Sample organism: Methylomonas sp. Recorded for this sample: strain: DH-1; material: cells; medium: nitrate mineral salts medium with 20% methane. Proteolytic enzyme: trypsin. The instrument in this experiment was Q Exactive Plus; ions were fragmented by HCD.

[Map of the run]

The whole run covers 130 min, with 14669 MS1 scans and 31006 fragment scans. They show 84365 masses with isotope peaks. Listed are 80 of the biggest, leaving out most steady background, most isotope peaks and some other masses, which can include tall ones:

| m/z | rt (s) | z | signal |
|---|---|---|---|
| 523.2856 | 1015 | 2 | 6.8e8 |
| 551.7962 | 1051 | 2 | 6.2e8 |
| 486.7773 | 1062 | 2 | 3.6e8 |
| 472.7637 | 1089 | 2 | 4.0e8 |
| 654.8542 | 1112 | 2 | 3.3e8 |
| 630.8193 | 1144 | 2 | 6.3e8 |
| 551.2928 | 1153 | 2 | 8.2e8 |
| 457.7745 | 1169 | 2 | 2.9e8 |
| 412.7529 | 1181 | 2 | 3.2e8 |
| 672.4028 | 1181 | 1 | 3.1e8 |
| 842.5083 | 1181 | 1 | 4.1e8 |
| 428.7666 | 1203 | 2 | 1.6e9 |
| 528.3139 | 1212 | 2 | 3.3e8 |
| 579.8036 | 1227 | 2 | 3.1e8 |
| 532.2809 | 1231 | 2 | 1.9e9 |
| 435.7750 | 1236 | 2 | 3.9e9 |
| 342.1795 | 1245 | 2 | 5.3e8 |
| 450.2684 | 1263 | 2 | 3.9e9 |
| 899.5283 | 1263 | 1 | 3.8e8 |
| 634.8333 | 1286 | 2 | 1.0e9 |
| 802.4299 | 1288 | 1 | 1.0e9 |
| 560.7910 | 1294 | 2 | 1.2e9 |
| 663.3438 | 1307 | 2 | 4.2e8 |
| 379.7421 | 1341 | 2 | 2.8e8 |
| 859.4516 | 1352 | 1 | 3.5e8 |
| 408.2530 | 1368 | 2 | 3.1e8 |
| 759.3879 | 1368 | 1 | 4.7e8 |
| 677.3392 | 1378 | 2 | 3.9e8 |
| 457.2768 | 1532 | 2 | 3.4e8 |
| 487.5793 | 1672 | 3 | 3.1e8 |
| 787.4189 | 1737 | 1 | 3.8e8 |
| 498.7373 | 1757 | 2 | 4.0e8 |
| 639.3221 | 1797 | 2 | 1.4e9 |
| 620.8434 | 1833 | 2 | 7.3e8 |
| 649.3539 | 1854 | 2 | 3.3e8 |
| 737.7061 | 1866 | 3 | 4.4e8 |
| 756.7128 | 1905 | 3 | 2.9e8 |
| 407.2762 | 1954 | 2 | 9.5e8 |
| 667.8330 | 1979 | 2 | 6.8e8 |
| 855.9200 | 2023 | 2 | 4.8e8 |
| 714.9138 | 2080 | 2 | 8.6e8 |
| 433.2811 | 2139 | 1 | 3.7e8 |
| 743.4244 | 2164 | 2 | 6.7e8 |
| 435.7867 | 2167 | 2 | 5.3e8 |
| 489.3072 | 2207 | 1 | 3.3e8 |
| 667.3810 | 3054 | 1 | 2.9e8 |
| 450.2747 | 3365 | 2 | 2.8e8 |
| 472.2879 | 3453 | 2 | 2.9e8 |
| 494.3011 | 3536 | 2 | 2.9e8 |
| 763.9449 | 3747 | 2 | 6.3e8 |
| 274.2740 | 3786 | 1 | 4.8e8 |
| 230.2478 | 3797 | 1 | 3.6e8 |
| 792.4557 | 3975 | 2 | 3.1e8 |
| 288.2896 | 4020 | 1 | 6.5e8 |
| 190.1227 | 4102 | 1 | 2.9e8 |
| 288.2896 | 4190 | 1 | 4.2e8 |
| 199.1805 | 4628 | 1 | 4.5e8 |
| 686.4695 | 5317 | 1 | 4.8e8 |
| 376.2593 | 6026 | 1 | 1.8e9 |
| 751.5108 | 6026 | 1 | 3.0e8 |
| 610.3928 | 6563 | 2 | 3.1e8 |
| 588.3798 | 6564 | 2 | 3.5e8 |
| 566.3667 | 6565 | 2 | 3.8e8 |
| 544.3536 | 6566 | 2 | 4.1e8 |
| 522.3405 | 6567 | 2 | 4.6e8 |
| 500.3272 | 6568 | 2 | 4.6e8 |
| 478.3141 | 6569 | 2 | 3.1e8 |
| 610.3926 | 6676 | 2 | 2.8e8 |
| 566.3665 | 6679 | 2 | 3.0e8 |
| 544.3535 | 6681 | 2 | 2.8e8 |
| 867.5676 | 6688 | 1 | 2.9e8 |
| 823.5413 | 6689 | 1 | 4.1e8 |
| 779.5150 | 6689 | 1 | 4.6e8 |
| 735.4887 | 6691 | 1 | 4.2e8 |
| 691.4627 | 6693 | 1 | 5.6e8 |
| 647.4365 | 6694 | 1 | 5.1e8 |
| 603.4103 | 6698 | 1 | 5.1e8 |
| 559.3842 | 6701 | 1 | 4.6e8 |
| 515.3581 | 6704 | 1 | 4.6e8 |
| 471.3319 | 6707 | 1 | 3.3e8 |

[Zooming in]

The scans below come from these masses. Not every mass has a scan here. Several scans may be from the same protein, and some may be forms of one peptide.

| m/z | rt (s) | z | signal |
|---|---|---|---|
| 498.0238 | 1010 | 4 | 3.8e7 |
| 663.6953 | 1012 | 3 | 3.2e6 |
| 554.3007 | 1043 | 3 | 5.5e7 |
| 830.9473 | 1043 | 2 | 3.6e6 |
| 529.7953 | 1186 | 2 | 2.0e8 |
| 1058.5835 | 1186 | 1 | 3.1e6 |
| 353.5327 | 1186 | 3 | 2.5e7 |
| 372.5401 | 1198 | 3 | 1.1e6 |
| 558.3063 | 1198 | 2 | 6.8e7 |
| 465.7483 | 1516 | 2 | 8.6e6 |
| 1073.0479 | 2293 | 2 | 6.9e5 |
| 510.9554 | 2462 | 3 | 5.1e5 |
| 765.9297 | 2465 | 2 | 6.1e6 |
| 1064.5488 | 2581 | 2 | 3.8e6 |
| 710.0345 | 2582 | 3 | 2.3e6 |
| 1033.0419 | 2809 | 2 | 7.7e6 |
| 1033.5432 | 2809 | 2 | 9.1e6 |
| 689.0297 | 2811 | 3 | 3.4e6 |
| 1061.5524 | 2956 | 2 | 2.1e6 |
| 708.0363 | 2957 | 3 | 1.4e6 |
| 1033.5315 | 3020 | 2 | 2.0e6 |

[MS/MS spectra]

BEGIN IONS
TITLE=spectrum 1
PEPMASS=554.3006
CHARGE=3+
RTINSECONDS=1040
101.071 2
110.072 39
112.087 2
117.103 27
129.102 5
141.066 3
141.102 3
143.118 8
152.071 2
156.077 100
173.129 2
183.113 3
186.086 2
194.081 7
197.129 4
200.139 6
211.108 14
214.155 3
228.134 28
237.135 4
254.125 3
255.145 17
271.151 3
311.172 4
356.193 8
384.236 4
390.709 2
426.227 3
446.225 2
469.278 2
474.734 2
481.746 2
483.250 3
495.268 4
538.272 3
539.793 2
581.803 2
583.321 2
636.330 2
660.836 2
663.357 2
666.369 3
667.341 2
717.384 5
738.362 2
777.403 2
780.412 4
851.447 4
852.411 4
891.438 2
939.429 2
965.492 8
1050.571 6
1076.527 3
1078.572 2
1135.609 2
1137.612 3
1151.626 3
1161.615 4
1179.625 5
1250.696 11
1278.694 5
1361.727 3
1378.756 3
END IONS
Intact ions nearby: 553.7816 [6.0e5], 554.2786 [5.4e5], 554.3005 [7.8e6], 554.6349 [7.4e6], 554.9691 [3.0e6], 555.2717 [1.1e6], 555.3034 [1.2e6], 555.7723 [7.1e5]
Peak assignments: 156.077 (y(1)) | 255.145 (y(2)) | 356.193 (y(3)) | 469.278 (y(4)) | 583.321 (y(5)) | 660.836 (y(12)^2) | 717.384 (y(13)^2) | 228.134 (b(2)) | 1078.572 (b(10)) | 539.793 (b(10)^2) | 237.135 (y(2)-H2O) | 211.108 (b(2)-NH3) | 495.268 (b(9)-H2O^2) | 200.139 (a(2)) | 186.086 (internal AN) | 271.151 (internal NR) | 384.236 (internal INR) | 101.071 (immonium Q) | 110.072 (immonium H) | 112.087 (immonium R-NH3)
Ranked matches:
1. VQINRPANNANITVH (prob. 0.99)
Source protein: Small ribosomal subunit protein uS3 (rpsC, A0A177N201, Methylomonas koyamae)

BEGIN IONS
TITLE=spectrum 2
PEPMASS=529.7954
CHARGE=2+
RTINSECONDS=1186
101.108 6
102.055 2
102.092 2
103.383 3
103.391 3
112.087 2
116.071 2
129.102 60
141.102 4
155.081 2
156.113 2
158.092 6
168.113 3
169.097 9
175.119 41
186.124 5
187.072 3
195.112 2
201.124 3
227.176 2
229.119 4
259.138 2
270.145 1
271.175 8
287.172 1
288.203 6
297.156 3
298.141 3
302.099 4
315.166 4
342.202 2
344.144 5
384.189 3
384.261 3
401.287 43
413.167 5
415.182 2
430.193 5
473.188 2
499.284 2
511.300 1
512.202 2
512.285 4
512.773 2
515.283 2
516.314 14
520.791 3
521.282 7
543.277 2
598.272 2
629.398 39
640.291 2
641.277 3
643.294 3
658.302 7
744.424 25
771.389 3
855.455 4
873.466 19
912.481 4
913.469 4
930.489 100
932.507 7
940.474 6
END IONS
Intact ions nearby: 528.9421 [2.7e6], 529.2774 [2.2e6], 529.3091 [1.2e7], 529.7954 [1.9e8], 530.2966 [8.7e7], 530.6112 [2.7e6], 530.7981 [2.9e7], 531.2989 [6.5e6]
Peak assignments: 175.119 (y(1)) | 288.203 (y(2)) | 401.287 (y(3)) | 516.314 (y(4)) | 629.398 (y(5)) | 744.424 (y(6)) | 873.466 (y(7)) | 930.489 (y(8)) | 186.124 (b(2)) | 315.166 (b(3)) | 430.193 (b(4)) | 543.277 (b(5)) | 658.302 (b(6)) | 771.389 (b(7)) | 158.092 (y(1)-NH3) | 271.175 (y(2)-NH3) | 384.261 (y(3)-NH3) | 499.284 (y(4)-NH3) | 855.455 (y(7)-H2O) | 912.481 (y(8)-H2O) | 913.469 (y(8)-NH3) | 168.113 (b(2)-H2O) | 169.097 (b(2)-NH3) | 297.156 (b(3)-H2O) | 298.141 (b(3)-NH3) | 413.167 (b(4)-NH3) | 640.291 (b(6)-H2O) | 641.277 (b(6)-NH3) | 101.108 (a(1)) | 287.172 (a(3)) | 515.283 (a(5)) | 520.791 (p-H2O^2) | 521.282 (p-NH3^2) | 187.072 (internal GE) | 201.124 (internal DI-CO) | 227.176 (internal IL) | 229.119 (internal DI) | 302.099 (internal GED) | 342.202 (internal IDI) | 344.144 (internal DID) | 415.182 (internal GEDI) | 473.188 (internal EDID) | 102.055 (immonium E) | 112.087 (immonium R-NH3)
Ranked matches:
1. KGEDIDILR (prob. 0.99)
Source protein: Small ribosomal subunit protein uS3 (rpsC, A0A177N201, Methylomonas koyamae)

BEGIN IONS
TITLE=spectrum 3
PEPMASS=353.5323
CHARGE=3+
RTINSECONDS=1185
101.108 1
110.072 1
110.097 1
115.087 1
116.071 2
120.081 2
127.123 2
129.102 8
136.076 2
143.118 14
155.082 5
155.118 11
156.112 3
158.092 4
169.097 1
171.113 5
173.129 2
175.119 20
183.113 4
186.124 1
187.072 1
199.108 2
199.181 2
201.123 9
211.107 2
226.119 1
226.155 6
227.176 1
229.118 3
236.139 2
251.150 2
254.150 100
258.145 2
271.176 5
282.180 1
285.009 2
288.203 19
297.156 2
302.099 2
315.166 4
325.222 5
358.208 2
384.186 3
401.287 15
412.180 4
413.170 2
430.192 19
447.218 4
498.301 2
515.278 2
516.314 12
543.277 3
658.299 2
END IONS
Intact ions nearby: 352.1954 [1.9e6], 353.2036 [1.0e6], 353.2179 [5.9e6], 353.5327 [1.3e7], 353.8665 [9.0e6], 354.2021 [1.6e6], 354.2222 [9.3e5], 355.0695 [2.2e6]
Same neutral mass as scan 2, in a different charge state and at about the same time. The peaks in common include scan 2's b(3), b(4), b(5), b(6), y(1), y(2), y(3) and y(4).
Peak assignments: 175.119 (y(1)) | 288.203 (y(2)) | 401.287 (y(3)) | 516.314 (y(4)) | 186.124 (b(2)) | 315.166 (b(3)) | 430.192 (b(4)) | 543.277 (b(5)) | 658.299 (b(6)) | 158.092 (y(1)-NH3) | 271.176 (y(2)-NH3) | 498.301 (y(4)-H2O) | 169.097 (b(2)-NH3) | 297.156 (b(3)-H2O) | 412.180 (b(4)-H2O) | 413.170 (b(4)-NH3) | 101.108 (a(1)) | 515.278 (a(5)) | 302.099 (internal GED)
Ranked matches:
1. KGEDIDILR (prob. 0.99)
Source protein: Small ribosomal subunit protein uS3 (rpsC, A0A177N201, Methylomonas koyamae)

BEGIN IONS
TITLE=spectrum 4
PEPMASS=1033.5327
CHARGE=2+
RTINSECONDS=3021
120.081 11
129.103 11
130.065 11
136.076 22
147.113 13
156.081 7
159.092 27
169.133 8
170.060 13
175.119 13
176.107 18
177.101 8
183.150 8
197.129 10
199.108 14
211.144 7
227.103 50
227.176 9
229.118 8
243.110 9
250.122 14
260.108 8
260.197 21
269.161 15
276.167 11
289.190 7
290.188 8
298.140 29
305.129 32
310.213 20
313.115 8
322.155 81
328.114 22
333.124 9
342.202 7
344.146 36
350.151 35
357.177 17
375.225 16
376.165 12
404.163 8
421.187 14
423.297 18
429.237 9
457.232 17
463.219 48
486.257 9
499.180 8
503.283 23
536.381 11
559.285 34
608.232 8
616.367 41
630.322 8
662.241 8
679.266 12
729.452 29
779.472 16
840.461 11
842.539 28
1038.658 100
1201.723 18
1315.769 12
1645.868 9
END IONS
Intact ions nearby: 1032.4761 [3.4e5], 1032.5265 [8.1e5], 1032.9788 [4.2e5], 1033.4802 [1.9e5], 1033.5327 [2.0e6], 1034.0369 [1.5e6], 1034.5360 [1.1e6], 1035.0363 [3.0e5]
Peak assignments: 147.113 (y(1)) | 260.197 (y(2)) | 375.225 (y(3)) | 503.283 (y(4)) | 616.367 (y(5)) | 729.452 (y(6)) | 842.539 (y(7)) | 1038.658 (y(9)) | 1201.723 (y(10)) | 1315.769 (y(11)) | 350.151 (b(2)) | 421.187 (b(3)) | 129.103 (y(1)-H2O) | 486.257 (y(4)-NH3) | 322.155 (a(2)) | 169.133 (internal PV-CO) | 197.129 (internal PV) | 227.176 (internal LL) | 229.118 (internal DL) | 243.110 (internal QN) | 310.213 (internal PVL) | 357.177 (internal LQD) | 423.297 (internal PVLL) | 536.381 (internal PVLLL) | 136.076 (immonium Y) | 159.092 (immonium W)
Ranked matches:
1. WYAN[Deamidated]SQNYPVLLLQDLK (prob. 0.75)
2. WYANSQ[Deamidated]NYPVLLLQDLK (prob. 0.10)
Source protein: Small ribosomal subunit protein uS3 (rpsC, A0A177N201, Methylomonas koyamae)

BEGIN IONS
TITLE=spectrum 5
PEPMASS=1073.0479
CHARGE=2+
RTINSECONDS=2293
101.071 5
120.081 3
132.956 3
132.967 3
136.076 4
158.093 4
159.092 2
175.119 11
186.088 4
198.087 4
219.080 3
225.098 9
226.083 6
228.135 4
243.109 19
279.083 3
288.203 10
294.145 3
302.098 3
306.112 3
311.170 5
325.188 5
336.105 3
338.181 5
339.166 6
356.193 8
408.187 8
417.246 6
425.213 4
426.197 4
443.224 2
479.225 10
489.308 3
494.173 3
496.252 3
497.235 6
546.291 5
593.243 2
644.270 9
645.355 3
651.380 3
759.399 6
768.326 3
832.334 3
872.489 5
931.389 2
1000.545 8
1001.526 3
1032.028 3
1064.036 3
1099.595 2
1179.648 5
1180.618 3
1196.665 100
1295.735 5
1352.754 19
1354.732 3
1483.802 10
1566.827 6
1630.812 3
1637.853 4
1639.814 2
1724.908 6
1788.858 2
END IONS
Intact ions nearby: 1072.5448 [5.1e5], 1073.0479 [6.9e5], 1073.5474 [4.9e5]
Peak assignments: 175.119 (y(1)) | 288.203 (y(2)) | 417.246 (y(3)) | 546.291 (y(4)) | 645.355 (y(5)) | 759.399 (y(6)) | 872.489 (y(7)) | 1000.545 (y(8)) | 1196.665 (y(10)) | 1295.735 (y(11)) | 1352.754 (y(12)) | 1483.802 (y(13)) | 1630.812 (y(14)) | 243.109 (b(2)) | 356.193 (b(3)) | 443.224 (b(4)) | 158.093 (y(1)-NH3) | 1179.648 (y(10)-NH3) | 1566.827 (y(14)-CH4SO) | 1724.908 (y(16)-CH4SO) | 225.098 (b(2)-H2O) | 226.083 (b(2)-NH3) | 338.181 (b(3)-H2O) | 339.166 (b(3)-NH3) | 425.213 (b(4)-H2O) | 426.197 (b(4)-NH3) | 496.252 (b(5)-H2O) | 497.235 (b(5)-NH3) | 644.270 (b(6)-NH3) | 832.334 (b(8)-NH3) | 101.071 (a(1)) | 1064.036 (p-NH3^2) | 219.080 (internal AM[Oxidation]) | 228.135 (internal NI) | 279.083 (internal M[Oxidation]M) | 306.112 (internal SAM[Oxidation]) | 325.188 (internal PVQ) | 336.105 (internal M[Oxidation]MG) | 651.380 (internal PVQLNV)
Ranked matches:
1. QNISAM[Oxidation]MGVPVQLNVEEIR as its M+1 isotope (prob. 0.99)
Source protein: Small ribosomal subunit protein uS3 (rpsC, A0A177N201, Methylomonas koyamae)

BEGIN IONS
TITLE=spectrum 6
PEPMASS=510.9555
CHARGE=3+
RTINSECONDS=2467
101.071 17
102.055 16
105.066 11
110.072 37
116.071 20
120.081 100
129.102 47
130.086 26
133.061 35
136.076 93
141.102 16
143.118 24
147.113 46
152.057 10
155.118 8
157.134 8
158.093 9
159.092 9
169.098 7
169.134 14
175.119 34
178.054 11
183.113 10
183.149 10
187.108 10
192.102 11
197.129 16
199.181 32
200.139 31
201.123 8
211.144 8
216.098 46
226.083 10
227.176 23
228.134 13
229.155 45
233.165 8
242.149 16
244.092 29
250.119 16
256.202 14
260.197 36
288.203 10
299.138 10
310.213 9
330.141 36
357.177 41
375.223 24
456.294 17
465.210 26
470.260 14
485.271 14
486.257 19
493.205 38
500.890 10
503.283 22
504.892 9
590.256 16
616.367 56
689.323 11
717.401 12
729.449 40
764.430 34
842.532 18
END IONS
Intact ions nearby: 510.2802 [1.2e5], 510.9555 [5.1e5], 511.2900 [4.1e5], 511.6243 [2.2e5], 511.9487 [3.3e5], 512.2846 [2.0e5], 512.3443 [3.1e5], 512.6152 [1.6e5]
Peak assignments: 147.113 (y(1)) | 260.197 (y(2)) | 375.223 (y(3)) | 503.283 (y(4)) | 616.367 (y(5)) | 729.449 (y(6)) | 842.532 (y(7)) | 216.098 (b(2)) | 330.141 (b(3)) | 493.205 (b(4)) | 590.256 (b(5)) | 689.323 (b(6)) | 129.102 (y(1)-H2O) | 130.086 (y(1)-NH3) | 485.271 (y(4)-H2O) | 486.257 (y(4)-NH3) | 465.210 (a(4)) | 310.213 (internal PVL) | 357.177 (internal LQD) | 470.260 (internal LLQD) | 101.071 (immonium Q) | 136.076 (immonium Y)
Ranked matches:
1. SQNYPVLLLQDLK (prob. 0.99)
Source protein: Small ribosomal subunit protein uS3 (rpsC, A0A177N201, Methylomonas koyamae)

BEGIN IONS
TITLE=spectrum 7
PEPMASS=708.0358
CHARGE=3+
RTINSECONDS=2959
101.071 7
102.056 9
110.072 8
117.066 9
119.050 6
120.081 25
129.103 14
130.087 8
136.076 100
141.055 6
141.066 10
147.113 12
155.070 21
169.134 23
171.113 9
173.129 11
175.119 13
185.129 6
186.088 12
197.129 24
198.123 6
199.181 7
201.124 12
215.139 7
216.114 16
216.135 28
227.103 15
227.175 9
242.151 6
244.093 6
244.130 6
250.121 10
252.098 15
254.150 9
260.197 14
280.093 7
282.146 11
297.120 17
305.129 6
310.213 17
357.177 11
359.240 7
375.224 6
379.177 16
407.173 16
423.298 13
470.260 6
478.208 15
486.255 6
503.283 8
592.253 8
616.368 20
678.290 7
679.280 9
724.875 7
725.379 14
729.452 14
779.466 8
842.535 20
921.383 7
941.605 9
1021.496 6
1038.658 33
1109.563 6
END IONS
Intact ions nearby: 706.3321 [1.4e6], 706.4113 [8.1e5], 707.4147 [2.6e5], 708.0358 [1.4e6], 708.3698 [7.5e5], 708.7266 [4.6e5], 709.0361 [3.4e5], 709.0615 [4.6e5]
Relative to scan 6, this peptide measures about 591.24 Da heavier. Shared peaks include scan 6's y(1), y(2), y(3), y(4), y(5), y(6) and y(7). Moved by the same mass: that scan's b(3) to 921.383 (b(7) here).
Peak assignments: 147.113 (y(1)) | 260.197 (y(2)) | 375.224 (y(3)) | 503.283 (y(4)) | 616.368 (y(5)) | 729.452 (y(6)) | 842.535 (y(7)) | 941.605 (y(8)) | 1038.658 (y(9)) | 407.173 (b(2)) | 478.208 (b(3)) | 592.253 (b(4)) | 679.280 (b(5)) | 921.383 (b(7)) | 129.103 (y(1)-H2O) | 130.087 (y(1)-NH3) | 486.255 (y(4)-NH3) | 216.114 (a(1)) | 379.177 (a(2)) | 169.134 (internal PV-CO) | 186.088 (internal AN) | 197.129 (internal PV) | 199.181 (internal LL-CO) | 227.175 (internal LL) | 242.151 (internal LQ) | 244.093 (internal QD) | 310.213 (internal PVL) | 357.177 (internal LQD) | 423.298 (internal PVLL) | 470.260 (internal LLQD) | 101.071 (immonium Q) | 136.076 (immonium Y)
Ranked matches:
1. [Carbamidomethyl]-WYANSQNYPVLLLQDLK (prob. 0.75)
Source protein: Small ribosomal subunit protein uS3 (rpsC, A0A177N201, Methylomonas koyamae), if the peptide is right

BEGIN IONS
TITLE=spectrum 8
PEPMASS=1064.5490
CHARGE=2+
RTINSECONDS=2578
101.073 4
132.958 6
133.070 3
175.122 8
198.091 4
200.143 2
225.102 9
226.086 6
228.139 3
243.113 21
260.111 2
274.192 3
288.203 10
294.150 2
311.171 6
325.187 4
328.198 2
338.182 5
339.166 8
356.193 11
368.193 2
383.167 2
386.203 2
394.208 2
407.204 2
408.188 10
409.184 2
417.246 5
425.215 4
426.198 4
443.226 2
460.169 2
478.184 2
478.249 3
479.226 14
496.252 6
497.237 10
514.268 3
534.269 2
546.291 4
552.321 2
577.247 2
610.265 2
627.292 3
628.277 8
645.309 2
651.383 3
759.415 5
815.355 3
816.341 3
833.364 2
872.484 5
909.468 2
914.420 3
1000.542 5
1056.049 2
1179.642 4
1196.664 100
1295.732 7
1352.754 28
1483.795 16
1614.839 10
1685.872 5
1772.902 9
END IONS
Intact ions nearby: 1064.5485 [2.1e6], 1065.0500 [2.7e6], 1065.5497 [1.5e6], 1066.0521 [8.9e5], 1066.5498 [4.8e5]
Peak assignments: 288.203 (y(2)) | 417.246 (y(3)) | 546.291 (y(4)) | 872.484 (y(7)) | 1000.542 (y(8)) | 1196.664 (y(10)) | 1295.732 (y(11)) | 1352.754 (y(12)) | 1483.795 (y(13)) | 1614.839 (y(14)) | 1685.872 (y(15)) | 1772.902 (y(16)) | 356.193 (b(3)) | 443.226 (b(4)) | 645.309 (b(6)) | 833.364 (b(8)) | 1179.642 (y(10)-NH3) | 338.182 (b(3)-H2O) | 339.166 (b(3)-NH3) | 425.215 (b(4)-H2O) | 426.198 (b(4)-NH3) | 496.252 (b(5)-H2O) | 497.237 (b(5)-NH3) | 627.292 (b(6)-H2O) | 628.277 (b(6)-NH3) | 815.355 (b(8)-H2O) | 816.341 (b(8)-NH3) | 914.420 (b(9)-H2O) | 328.198 (a(3)) | 325.187 (internal PVQ) | 386.203 (internal NISA) | 651.383 (internal PVQLNV)
Ranked matches:
1. QNISAMMGVPVQLNVEEIR (prob. 0.99)
Source protein: Small ribosomal subunit protein uS3 (rpsC, A0A177N201, Methylomonas koyamae)

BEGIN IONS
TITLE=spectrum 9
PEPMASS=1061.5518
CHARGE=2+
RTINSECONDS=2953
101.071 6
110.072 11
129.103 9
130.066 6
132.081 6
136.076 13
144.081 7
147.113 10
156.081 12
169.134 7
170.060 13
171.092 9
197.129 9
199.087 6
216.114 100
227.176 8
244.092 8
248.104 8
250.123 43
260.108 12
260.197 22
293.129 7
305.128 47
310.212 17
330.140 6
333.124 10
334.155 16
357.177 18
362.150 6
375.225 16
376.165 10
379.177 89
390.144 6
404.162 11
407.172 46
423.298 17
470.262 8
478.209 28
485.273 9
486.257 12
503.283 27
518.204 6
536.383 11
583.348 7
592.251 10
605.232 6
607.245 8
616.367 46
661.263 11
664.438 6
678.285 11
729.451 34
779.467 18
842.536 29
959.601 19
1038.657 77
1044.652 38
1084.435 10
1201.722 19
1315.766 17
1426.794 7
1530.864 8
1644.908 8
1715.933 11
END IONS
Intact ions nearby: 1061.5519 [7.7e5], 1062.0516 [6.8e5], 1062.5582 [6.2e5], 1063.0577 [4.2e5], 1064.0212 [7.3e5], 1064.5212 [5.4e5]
Compared with scan 6, the neutral mass is about 591.24 Da heavier. The peaks in common include that scan's y(1), y(2), y(3), y(4), y(5), y(6) and y(7).
Peak assignments: 147.113 (y(1)) | 260.197 (y(2)) | 375.225 (y(3)) | 503.283 (y(4)) | 616.367 (y(5)) | 729.451 (y(6)) | 842.536 (y(7)) | 1038.657 (y(9)) | 1201.722 (y(10)) | 1315.766 (y(11)) | 1530.864 (y(13)) | 1644.908 (y(14)) | 1715.933 (y(15)) | 407.172 (b(2)) | 478.209 (b(3)) | 592.251 (b(4)) | 129.103 (y(1)-H2O) | 485.273 (y(4)-H2O) | 486.257 (y(4)-NH3) | 1426.794 (y(12)-NH3) | 216.114 (a(1)) | 379.177 (a(2)) | 169.134 (internal PV-CO) | 197.129 (internal PV) | 227.176 (internal LL) | 244.092 (internal QD) | 310.212 (internal PVL) | 330.140 (internal NSQ) | 357.177 (internal LQD) | 423.298 (internal PVLL) | 470.262 (internal LLQD) | 536.383 (internal PVLLL) | 664.438 (internal PVLLLQ) | 101.071 (immonium Q) | 136.076 (immonium Y)
Ranked matches:
1. [Carbamidomethyl]-WYANSQNYPVLLLQDLK (prob. 0.55)
Source protein: Small ribosomal subunit protein uS3 (rpsC, A0A177N201, Methylomonas koyamae), if the peptide is right

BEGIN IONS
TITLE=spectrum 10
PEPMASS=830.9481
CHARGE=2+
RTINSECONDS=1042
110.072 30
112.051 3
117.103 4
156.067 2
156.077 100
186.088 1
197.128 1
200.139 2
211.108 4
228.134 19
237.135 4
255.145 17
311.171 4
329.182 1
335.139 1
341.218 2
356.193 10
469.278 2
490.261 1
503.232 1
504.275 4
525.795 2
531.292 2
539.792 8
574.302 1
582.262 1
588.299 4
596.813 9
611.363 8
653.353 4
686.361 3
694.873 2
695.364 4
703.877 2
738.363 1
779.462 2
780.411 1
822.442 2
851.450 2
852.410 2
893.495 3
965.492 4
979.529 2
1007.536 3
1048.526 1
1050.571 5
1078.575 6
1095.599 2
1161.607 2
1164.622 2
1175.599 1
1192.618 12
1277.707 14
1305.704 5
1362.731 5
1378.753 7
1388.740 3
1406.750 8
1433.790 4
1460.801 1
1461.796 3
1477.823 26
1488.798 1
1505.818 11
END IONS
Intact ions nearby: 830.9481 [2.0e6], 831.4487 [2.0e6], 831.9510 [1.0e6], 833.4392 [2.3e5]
The same neutral mass as scan 1, in a different charge state and at about the same time. The peaks in common include scan 1's b(2), b(10), b(10)^2, y(1), y(2), y(3) and y(4).
Peak assignments: 156.077 (y(1)) | 255.145 (y(2)) | 356.193 (y(3)) | 469.278 (y(4)) | 228.134 (b(2)) | 341.218 (b(3)) | 611.363 (b(5)) | 893.495 (b(8)) | 1007.536 (b(9)) | 504.275 (b(9)^2) | 1078.575 (b(10)) | 539.792 (b(10)^2) | 1192.618 (b(11)) | 596.813 (b(11)^2) | 1305.704 (b(12)) | 653.353 (b(12)^2) | 1406.750 (b(13)) | 703.877 (b(13)^2) | 1505.818 (b(14)) | 237.135 (y(2)-H2O) | 211.108 (b(2)-NH3) | 1175.599 (b(11)-NH3) | 588.299 (b(11)-NH3^2) | 1388.740 (b(13)-H2O) | 694.873 (b(13)-H2O^2) | 695.364 (b(13)-NH3^2) | 1488.798 (b(14)-NH3) | 200.139 (a(2)) | 1164.622 (a(11)) | 1277.707 (a(12)) | 1378.753 (a(13)) | 1477.823 (a(14)) | 822.442 (p-NH3^2) | 186.088 (internal AN) | 311.171 (internal NIT-H2O) | 329.182 (internal NIT) | 582.262 (internal PANNAN) | 110.072 (immonium H)
Ranked matches:
1. VQINRPANNANITVH (prob. 0.99)
Source protein: Small ribosomal subunit protein uS3 (rpsC, A0A177N201, Methylomonas koyamae)

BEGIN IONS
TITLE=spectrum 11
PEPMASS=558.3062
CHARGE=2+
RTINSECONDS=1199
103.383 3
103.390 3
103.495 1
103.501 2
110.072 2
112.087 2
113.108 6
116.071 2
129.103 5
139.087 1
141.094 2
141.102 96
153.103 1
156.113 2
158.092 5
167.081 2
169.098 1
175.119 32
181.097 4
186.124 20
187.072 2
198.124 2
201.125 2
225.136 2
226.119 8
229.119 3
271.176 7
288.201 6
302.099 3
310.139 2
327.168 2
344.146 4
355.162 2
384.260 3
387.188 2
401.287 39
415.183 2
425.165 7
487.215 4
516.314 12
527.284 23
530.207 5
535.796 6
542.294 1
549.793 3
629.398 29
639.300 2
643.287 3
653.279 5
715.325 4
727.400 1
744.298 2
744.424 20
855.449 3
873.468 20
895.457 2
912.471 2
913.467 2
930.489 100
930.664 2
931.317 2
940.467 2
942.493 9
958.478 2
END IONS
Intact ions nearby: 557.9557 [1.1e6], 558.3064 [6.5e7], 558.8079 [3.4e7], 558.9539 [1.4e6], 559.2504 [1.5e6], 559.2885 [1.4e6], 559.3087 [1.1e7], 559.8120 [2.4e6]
Compared with scan 2, this peptide measures about 57.02 Da heavier. The peaks in common include that scan's y(1), y(2), y(3), y(4), y(5), y(6), y(7) and y(8). Moved by the same mass: that scan's b(4) to 487.215, b(6) to 715.325.
Peak assignments: 175.119 (y(1)) | 288.201 (y(2)) | 401.287 (y(3)) | 516.314 (y(4)) | 629.398 (y(5)) | 744.424 (y(6)) | 873.468 (y(7)) | 930.489 (y(8)) | 186.124 (b(1)) | 487.215 (b(4)) | 715.325 (b(6)) | 158.092 (y(1)-NH3) | 271.176 (y(2)-NH3) | 384.260 (y(3)-NH3) | 727.400 (y(6)-NH3) | 855.449 (y(7)-H2O) | 912.471 (y(8)-H2O) | 913.467 (y(8)-NH3) | 225.136 (b(2)-H2O) | 226.119 (b(2)-NH3) | 355.162 (b(3)-NH3) | 549.793 (p-NH3^2) | 187.072 (internal GE) | 201.125 (internal DI-CO) | 229.119 (internal DI) | 302.099 (internal GED) | 344.146 (internal DID) | 415.183 (internal GEDI) | 112.087 (immonium R-NH3)
Ranked matches:
1. [Carbamidomethyl]-KGEDIDILR (prob. 0.90)
Source protein: Small ribosomal subunit protein uS3 (rpsC, A0A177N201, Methylomonas koyamae)

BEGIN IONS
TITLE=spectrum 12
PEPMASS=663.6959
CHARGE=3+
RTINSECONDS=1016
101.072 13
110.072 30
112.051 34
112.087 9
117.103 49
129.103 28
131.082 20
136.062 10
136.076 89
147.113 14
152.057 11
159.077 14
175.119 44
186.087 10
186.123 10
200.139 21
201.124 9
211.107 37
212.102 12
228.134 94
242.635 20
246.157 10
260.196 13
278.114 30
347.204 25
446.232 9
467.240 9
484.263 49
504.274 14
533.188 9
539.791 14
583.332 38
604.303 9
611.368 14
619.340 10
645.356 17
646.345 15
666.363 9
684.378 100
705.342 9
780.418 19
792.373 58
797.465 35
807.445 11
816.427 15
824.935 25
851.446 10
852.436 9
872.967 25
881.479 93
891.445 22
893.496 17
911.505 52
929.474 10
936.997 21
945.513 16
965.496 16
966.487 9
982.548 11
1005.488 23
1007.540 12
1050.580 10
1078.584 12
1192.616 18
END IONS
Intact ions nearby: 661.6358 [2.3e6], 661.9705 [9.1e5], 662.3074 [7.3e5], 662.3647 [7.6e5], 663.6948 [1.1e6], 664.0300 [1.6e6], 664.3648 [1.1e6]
Against scan 10, the neutral mass is about 328.18 Da heavier. Recurring here: that scan's b(2), b(5), b(8), b(9), b(9)^2, b(10), b(10)^2 and b(11). Shifted by that mass: that scan's y(1) to 484.263 (y(4) here), y(2) to 583.332 (y(5) here), y(3) to 684.378 (y(6) here), y(4) to 797.465 (y(7) here).
Peak assignments: 175.119 (y(1)) | 246.157 (y(2)) | 347.204 (y(3)) | 484.263 (y(4)) | 242.635 (y(4)^2) | 583.332 (y(5)) | 684.378 (y(6)) | 797.465 (y(7)) | 911.505 (y(8)) | 982.548 (y(9)) | 824.935 (y(15)^2) | 881.479 (y(16)^2) | 945.513 (y(17)^2) | 228.134 (b(2)) | 611.368 (b(5)) | 893.496 (b(8)) | 1007.540 (b(9)) | 504.274 (b(9)^2) | 1078.584 (b(10)) | 539.791 (b(10)^2) | 1192.616 (b(11)) | 467.240 (y(4)-NH3) | 666.363 (y(6)-H2O) | 816.427 (y(15)-NH3^2) | 872.967 (y(16)-NH3^2) | 936.997 (y(17)-NH3^2) | 211.107 (b(2)-NH3) | 200.139 (a(2)) | 1050.580 (a(10)) | 186.087 (internal AN) | 201.124 (internal TV) | 101.072 (immonium Q) | 110.072 (immonium H) | 112.087 (immonium R-NH3)
Ranked matches:
1. VQINRPANNANITVHTAR (prob. 0.99)
Source protein: Small ribosomal subunit protein uS3 (rpsC, A0A177N201, Methylomonas koyamae)

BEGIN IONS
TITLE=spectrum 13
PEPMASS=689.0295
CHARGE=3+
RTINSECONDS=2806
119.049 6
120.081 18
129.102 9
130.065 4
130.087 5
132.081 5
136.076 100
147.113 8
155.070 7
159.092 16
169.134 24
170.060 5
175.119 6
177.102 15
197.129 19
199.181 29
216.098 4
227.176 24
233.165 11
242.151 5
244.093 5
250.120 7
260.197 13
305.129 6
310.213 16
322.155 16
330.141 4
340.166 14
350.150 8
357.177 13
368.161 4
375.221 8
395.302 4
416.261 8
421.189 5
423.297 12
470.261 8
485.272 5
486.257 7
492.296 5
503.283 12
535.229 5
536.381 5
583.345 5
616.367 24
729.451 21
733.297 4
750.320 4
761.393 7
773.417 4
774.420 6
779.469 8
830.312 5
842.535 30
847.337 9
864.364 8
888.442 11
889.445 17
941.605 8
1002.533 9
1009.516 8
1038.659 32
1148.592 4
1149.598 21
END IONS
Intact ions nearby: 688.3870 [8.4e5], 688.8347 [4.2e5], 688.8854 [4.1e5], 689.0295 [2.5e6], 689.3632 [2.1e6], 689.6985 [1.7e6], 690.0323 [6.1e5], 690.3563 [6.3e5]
Compared with scan 6, the neutral mass is about 534.22 Da heavier. Recurring here: scan 6's y(1), y(2), y(3), y(4), y(5), y(6) and y(7). Shifted by that mass: that scan's b(2) to 750.320 (b(6) here), b(3) to 864.364 (b(7) here).
Peak assignments: 147.113 (y(1)) | 260.197 (y(2)) | 375.221 (y(3)) | 503.283 (y(4)) | 616.367 (y(5)) | 729.451 (y(6)) | 842.535 (y(7)) | 941.605 (y(8)) | 1038.659 (y(9)) | 350.150 (b(2)) | 421.189 (b(3)) | 535.229 (b(4)) | 750.320 (b(6)) | 864.364 (b(7)) | 129.102 (y(1)-H2O) | 130.087 (y(1)-NH3) | 485.272 (y(4)-H2O) | 486.257 (y(4)-NH3) | 733.297 (b(6)-NH3) | 847.337 (b(7)-NH3) | 322.155 (a(2)) | 169.134 (internal PV-CO) | 197.129 (internal PV) | 199.181 (internal LL-CO) | 216.098 (internal SQ) | 227.176 (internal LL) | 242.151 (internal LQ) | 244.093 (internal QD) | 310.213 (internal PVL) | 330.141 (internal NSQ) | 357.177 (internal LQD) | 423.297 (internal PVLL) | 470.261 (internal LLQD) | 536.381 (internal PVLLL) | 136.076 (immonium Y) | 159.092 (immonium W)
Ranked matches:
1. WYANSQNYPVLLLQDLK (prob. 0.99)
Source protein: Small ribosomal subunit protein uS3 (rpsC, A0A177N201, Methylomonas koyamae)

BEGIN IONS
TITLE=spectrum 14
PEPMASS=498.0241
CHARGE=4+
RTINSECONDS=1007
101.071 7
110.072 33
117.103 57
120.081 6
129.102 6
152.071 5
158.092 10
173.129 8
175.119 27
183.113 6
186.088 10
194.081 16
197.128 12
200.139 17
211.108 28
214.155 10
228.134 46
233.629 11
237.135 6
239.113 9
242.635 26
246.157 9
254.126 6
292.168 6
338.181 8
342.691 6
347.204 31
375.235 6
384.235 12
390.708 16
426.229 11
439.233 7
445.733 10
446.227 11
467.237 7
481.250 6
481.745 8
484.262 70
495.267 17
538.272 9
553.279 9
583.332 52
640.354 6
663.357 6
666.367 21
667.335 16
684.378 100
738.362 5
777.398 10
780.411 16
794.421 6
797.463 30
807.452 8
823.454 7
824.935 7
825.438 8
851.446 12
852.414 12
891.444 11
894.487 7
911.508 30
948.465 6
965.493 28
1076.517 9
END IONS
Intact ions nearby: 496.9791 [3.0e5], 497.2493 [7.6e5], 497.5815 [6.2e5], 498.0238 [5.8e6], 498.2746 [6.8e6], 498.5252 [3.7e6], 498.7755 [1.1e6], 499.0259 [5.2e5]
The same neutral mass as scan 12, in a different charge state and at about the same time. The peaks in common include scan 12's y(3), y(4), y(4)^2, y(5), y(6), y(7), y(8) and y(15)^2.
Peak assignments: 175.119 (y(1)) | 246.157 (y(2)) | 347.204 (y(3)) | 484.262 (y(4)) | 242.635 (y(4)^2) | 583.332 (y(5)) | 292.168 (y(5)^2) | 684.378 (y(6)) | 342.691 (y(6)^2) | 797.463 (y(7)) | 911.508 (y(8)) | 824.935 (y(15)^2) | 228.134 (b(2)) | 158.092 (y(1)-NH3) | 467.237 (y(4)-NH3) | 233.629 (y(4)-H2O^2) | 666.367 (y(6)-H2O) | 894.487 (y(8)-NH3) | 211.108 (b(2)-NH3) | 495.267 (b(9)-H2O^2) | 200.139 (a(2)) | 186.088 (internal AN) | 237.135 (internal VH) | 239.113 (internal HT) | 338.181 (internal TVH) | 384.235 (internal INR) | 439.233 (internal TVHT) | 101.071 (immonium Q) | 110.072 (immonium H) | 825.438 (y(15)^2 M+1)
Ranked matches:
1. VQINRPANNANITVHTAR (prob. 0.99)
Source protein: Small ribosomal subunit protein uS3 (rpsC, A0A177N201, Methylomonas koyamae)

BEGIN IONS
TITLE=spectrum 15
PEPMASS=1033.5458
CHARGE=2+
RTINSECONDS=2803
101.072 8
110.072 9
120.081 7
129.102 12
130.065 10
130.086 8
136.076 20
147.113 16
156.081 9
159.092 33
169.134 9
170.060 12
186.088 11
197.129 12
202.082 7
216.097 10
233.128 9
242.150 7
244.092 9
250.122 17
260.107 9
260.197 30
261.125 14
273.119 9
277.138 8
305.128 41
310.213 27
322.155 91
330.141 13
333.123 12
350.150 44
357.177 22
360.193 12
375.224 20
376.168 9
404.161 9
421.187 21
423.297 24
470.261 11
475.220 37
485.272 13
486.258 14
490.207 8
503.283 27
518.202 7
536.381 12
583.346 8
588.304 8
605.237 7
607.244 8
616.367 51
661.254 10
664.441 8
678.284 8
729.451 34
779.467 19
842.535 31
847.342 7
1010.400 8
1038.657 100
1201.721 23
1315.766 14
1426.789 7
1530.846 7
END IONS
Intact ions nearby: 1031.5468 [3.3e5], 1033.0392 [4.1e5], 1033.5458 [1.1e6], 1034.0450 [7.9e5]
Peak assignments: 147.113 (y(1)) | 260.197 (y(2)) | 375.224 (y(3)) | 503.283 (y(4)) | 616.367 (y(5)) | 729.451 (y(6)) | 842.535 (y(7)) | 1038.657 (y(9)) | 1201.721 (y(10)) | 1315.766 (y(11)) | 1530.846 (y(13)) | 350.150 (b(2)) | 421.187 (b(3)) | 129.102 (y(1)-H2O) | 130.086 (y(1)-NH3) | 485.272 (y(4)-H2O) | 486.258 (y(4)-NH3) | 1426.789 (y(12)-NH3) | 518.202 (b(4)-NH3) | 605.237 (b(5)-NH3) | 847.342 (b(7)-NH3) | 1010.400 (b(8)-NH3) | 322.155 (a(2)) | 169.134 (internal PV-CO) | 186.088 (internal AN) | 197.129 (internal PV) | 202.082 (internal NS) | 216.097 (internal SQ) | 233.128 (internal YP-CO) | 242.150 (internal LQ) | 244.092 (internal QD) | 261.125 (internal YP) | 273.119 (internal ANS) | 310.213 (internal PVL) | 330.141 (internal NSQ) | 357.177 (internal LQD) | 360.193 (internal YPV) | 423.297 (internal PVLL) | 470.261 (internal LLQD) | 536.381 (internal PVLLL) | 664.441 (internal PVLLLQ) | 101.072 (immonium Q) | 136.076 (immonium Y) | 159.092 (immonium W)
Ranked matches:
1. WYANSQNYPVLLLQDLK as its M+1 isotope (prob. 0.99)
Source protein: Small ribosomal subunit protein uS3 (rpsC, A0A177N201, Methylomonas koyamae)

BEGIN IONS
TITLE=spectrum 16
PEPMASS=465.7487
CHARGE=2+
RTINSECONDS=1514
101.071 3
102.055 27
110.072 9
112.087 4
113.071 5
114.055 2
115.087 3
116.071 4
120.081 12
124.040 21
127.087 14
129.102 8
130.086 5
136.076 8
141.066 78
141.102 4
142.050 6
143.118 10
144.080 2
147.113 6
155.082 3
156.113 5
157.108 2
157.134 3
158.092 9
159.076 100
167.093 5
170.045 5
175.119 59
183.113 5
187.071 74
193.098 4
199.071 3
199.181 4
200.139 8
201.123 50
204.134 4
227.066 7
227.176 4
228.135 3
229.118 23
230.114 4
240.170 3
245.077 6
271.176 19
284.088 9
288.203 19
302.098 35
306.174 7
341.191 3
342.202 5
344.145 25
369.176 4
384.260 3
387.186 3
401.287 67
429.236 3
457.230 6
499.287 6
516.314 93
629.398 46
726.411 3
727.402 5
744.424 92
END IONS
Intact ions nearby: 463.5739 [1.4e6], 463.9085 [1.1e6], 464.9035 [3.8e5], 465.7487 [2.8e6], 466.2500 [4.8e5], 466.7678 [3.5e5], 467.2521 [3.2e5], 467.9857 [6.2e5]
Relative to scan 3, the neutral mass is about 128.09 Da lighter. Shared peaks include scan 3's y(1), y(2), y(3) and y(4). Moved by the same mass: that scan's b(3) to 187.071 (b(2) here), b(4) to 302.098 (b(3) here).
Peak assignments: 175.119 (y(1)) | 288.203 (y(2)) | 401.287 (y(3)) | 516.314 (y(4)) | 629.398 (y(5)) | 744.424 (y(6)) | 187.071 (b(2)) | 302.098 (b(3)) | 157.108 (y(1)-H2O) | 158.092 (y(1)-NH3) | 271.176 (y(2)-NH3) | 384.260 (y(3)-NH3) | 499.287 (y(4)-NH3) | 726.411 (y(6)-H2O) | 727.402 (y(6)-NH3) | 284.088 (b(3)-H2O) | 159.076 (a(2)) | 457.230 (p-NH3^2) | 199.181 (internal IL-CO) | 201.123 (internal DI-CO) | 227.066 (internal ED-H2O) | 227.176 (internal IL) | 229.118 (internal DI) | 245.077 (internal ED) | 342.202 (internal IDI) | 344.145 (internal DID) | 102.055 (immonium E) | 112.087 (immonium R-NH3)
Ranked matches:
1. GEDIDILR (prob. 0.98)
Source protein: Small ribosomal subunit protein uS3 (rpsC, A0A177N201, Methylomonas koyamae)

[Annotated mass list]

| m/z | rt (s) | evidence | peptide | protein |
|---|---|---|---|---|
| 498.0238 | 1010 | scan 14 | VQINRPANNANITVHTAR | rpsC |
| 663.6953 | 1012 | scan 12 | VQINRPANNANITVHTAR | rpsC |
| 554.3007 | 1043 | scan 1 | VQINRPANNANITVH | rpsC |
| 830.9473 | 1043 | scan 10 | VQINRPANNANITVH | rpsC |
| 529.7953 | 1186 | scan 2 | KGEDIDILR | rpsC |
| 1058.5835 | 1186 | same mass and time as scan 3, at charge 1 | KGEDIDILR | rpsC |
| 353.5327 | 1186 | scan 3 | KGEDIDILR | rpsC |
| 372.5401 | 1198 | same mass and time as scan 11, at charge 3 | [Carbamidomethyl]-KGEDIDILR | rpsC |
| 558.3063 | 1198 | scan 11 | [Carbamidomethyl]-KGEDIDILR | rpsC |
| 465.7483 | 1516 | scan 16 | GEDIDILR | rpsC |
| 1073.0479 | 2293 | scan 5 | QNISAM[Oxidation]MGVPVQLNVEEIR as its M+1 isotope | rpsC |
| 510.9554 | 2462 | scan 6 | SQNYPVLLLQDLK | rpsC |
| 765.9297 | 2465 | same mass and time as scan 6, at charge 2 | SQNYPVLLLQDLK | rpsC |
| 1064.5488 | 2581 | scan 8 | QNISAMMGVPVQLNVEEIR | rpsC |
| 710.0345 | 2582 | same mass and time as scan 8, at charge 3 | QNISAMMGVPVQLNVEEIR | rpsC |
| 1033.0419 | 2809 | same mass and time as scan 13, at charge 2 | WYANSQNYPVLLLQDLK | rpsC |
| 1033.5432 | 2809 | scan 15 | WYANSQNYPVLLLQDLK as its M+1 isotope | rpsC |
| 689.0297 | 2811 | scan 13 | WYANSQNYPVLLLQDLK | rpsC |
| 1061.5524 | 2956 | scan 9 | [Carbamidomethyl]-WYANSQNYPVLLLQDLK (uncertain) | rpsC, if the peptide is right |
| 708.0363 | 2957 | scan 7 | [Carbamidomethyl]-WYANSQNYPVLLLQDLK (uncertain) | rpsC, if the peptide is right |
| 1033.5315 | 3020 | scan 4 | WYAN[Deamidated]SQNYPVLLLQDLK (uncertain) | rpsC |

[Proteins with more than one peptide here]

- Scans 1, 2, 3, 4, 5, 6, 8, 10, 11, 12, 13, 14, 15 and 16: 7 peptides of Small ribosomal subunit protein uS3 (rpsC, A0A177N201, Methylomonas koyamae). These scans cover residues 22-38, 55-72 and 80-107 of its 223 residues. Scans 7 and 9 may belong here too.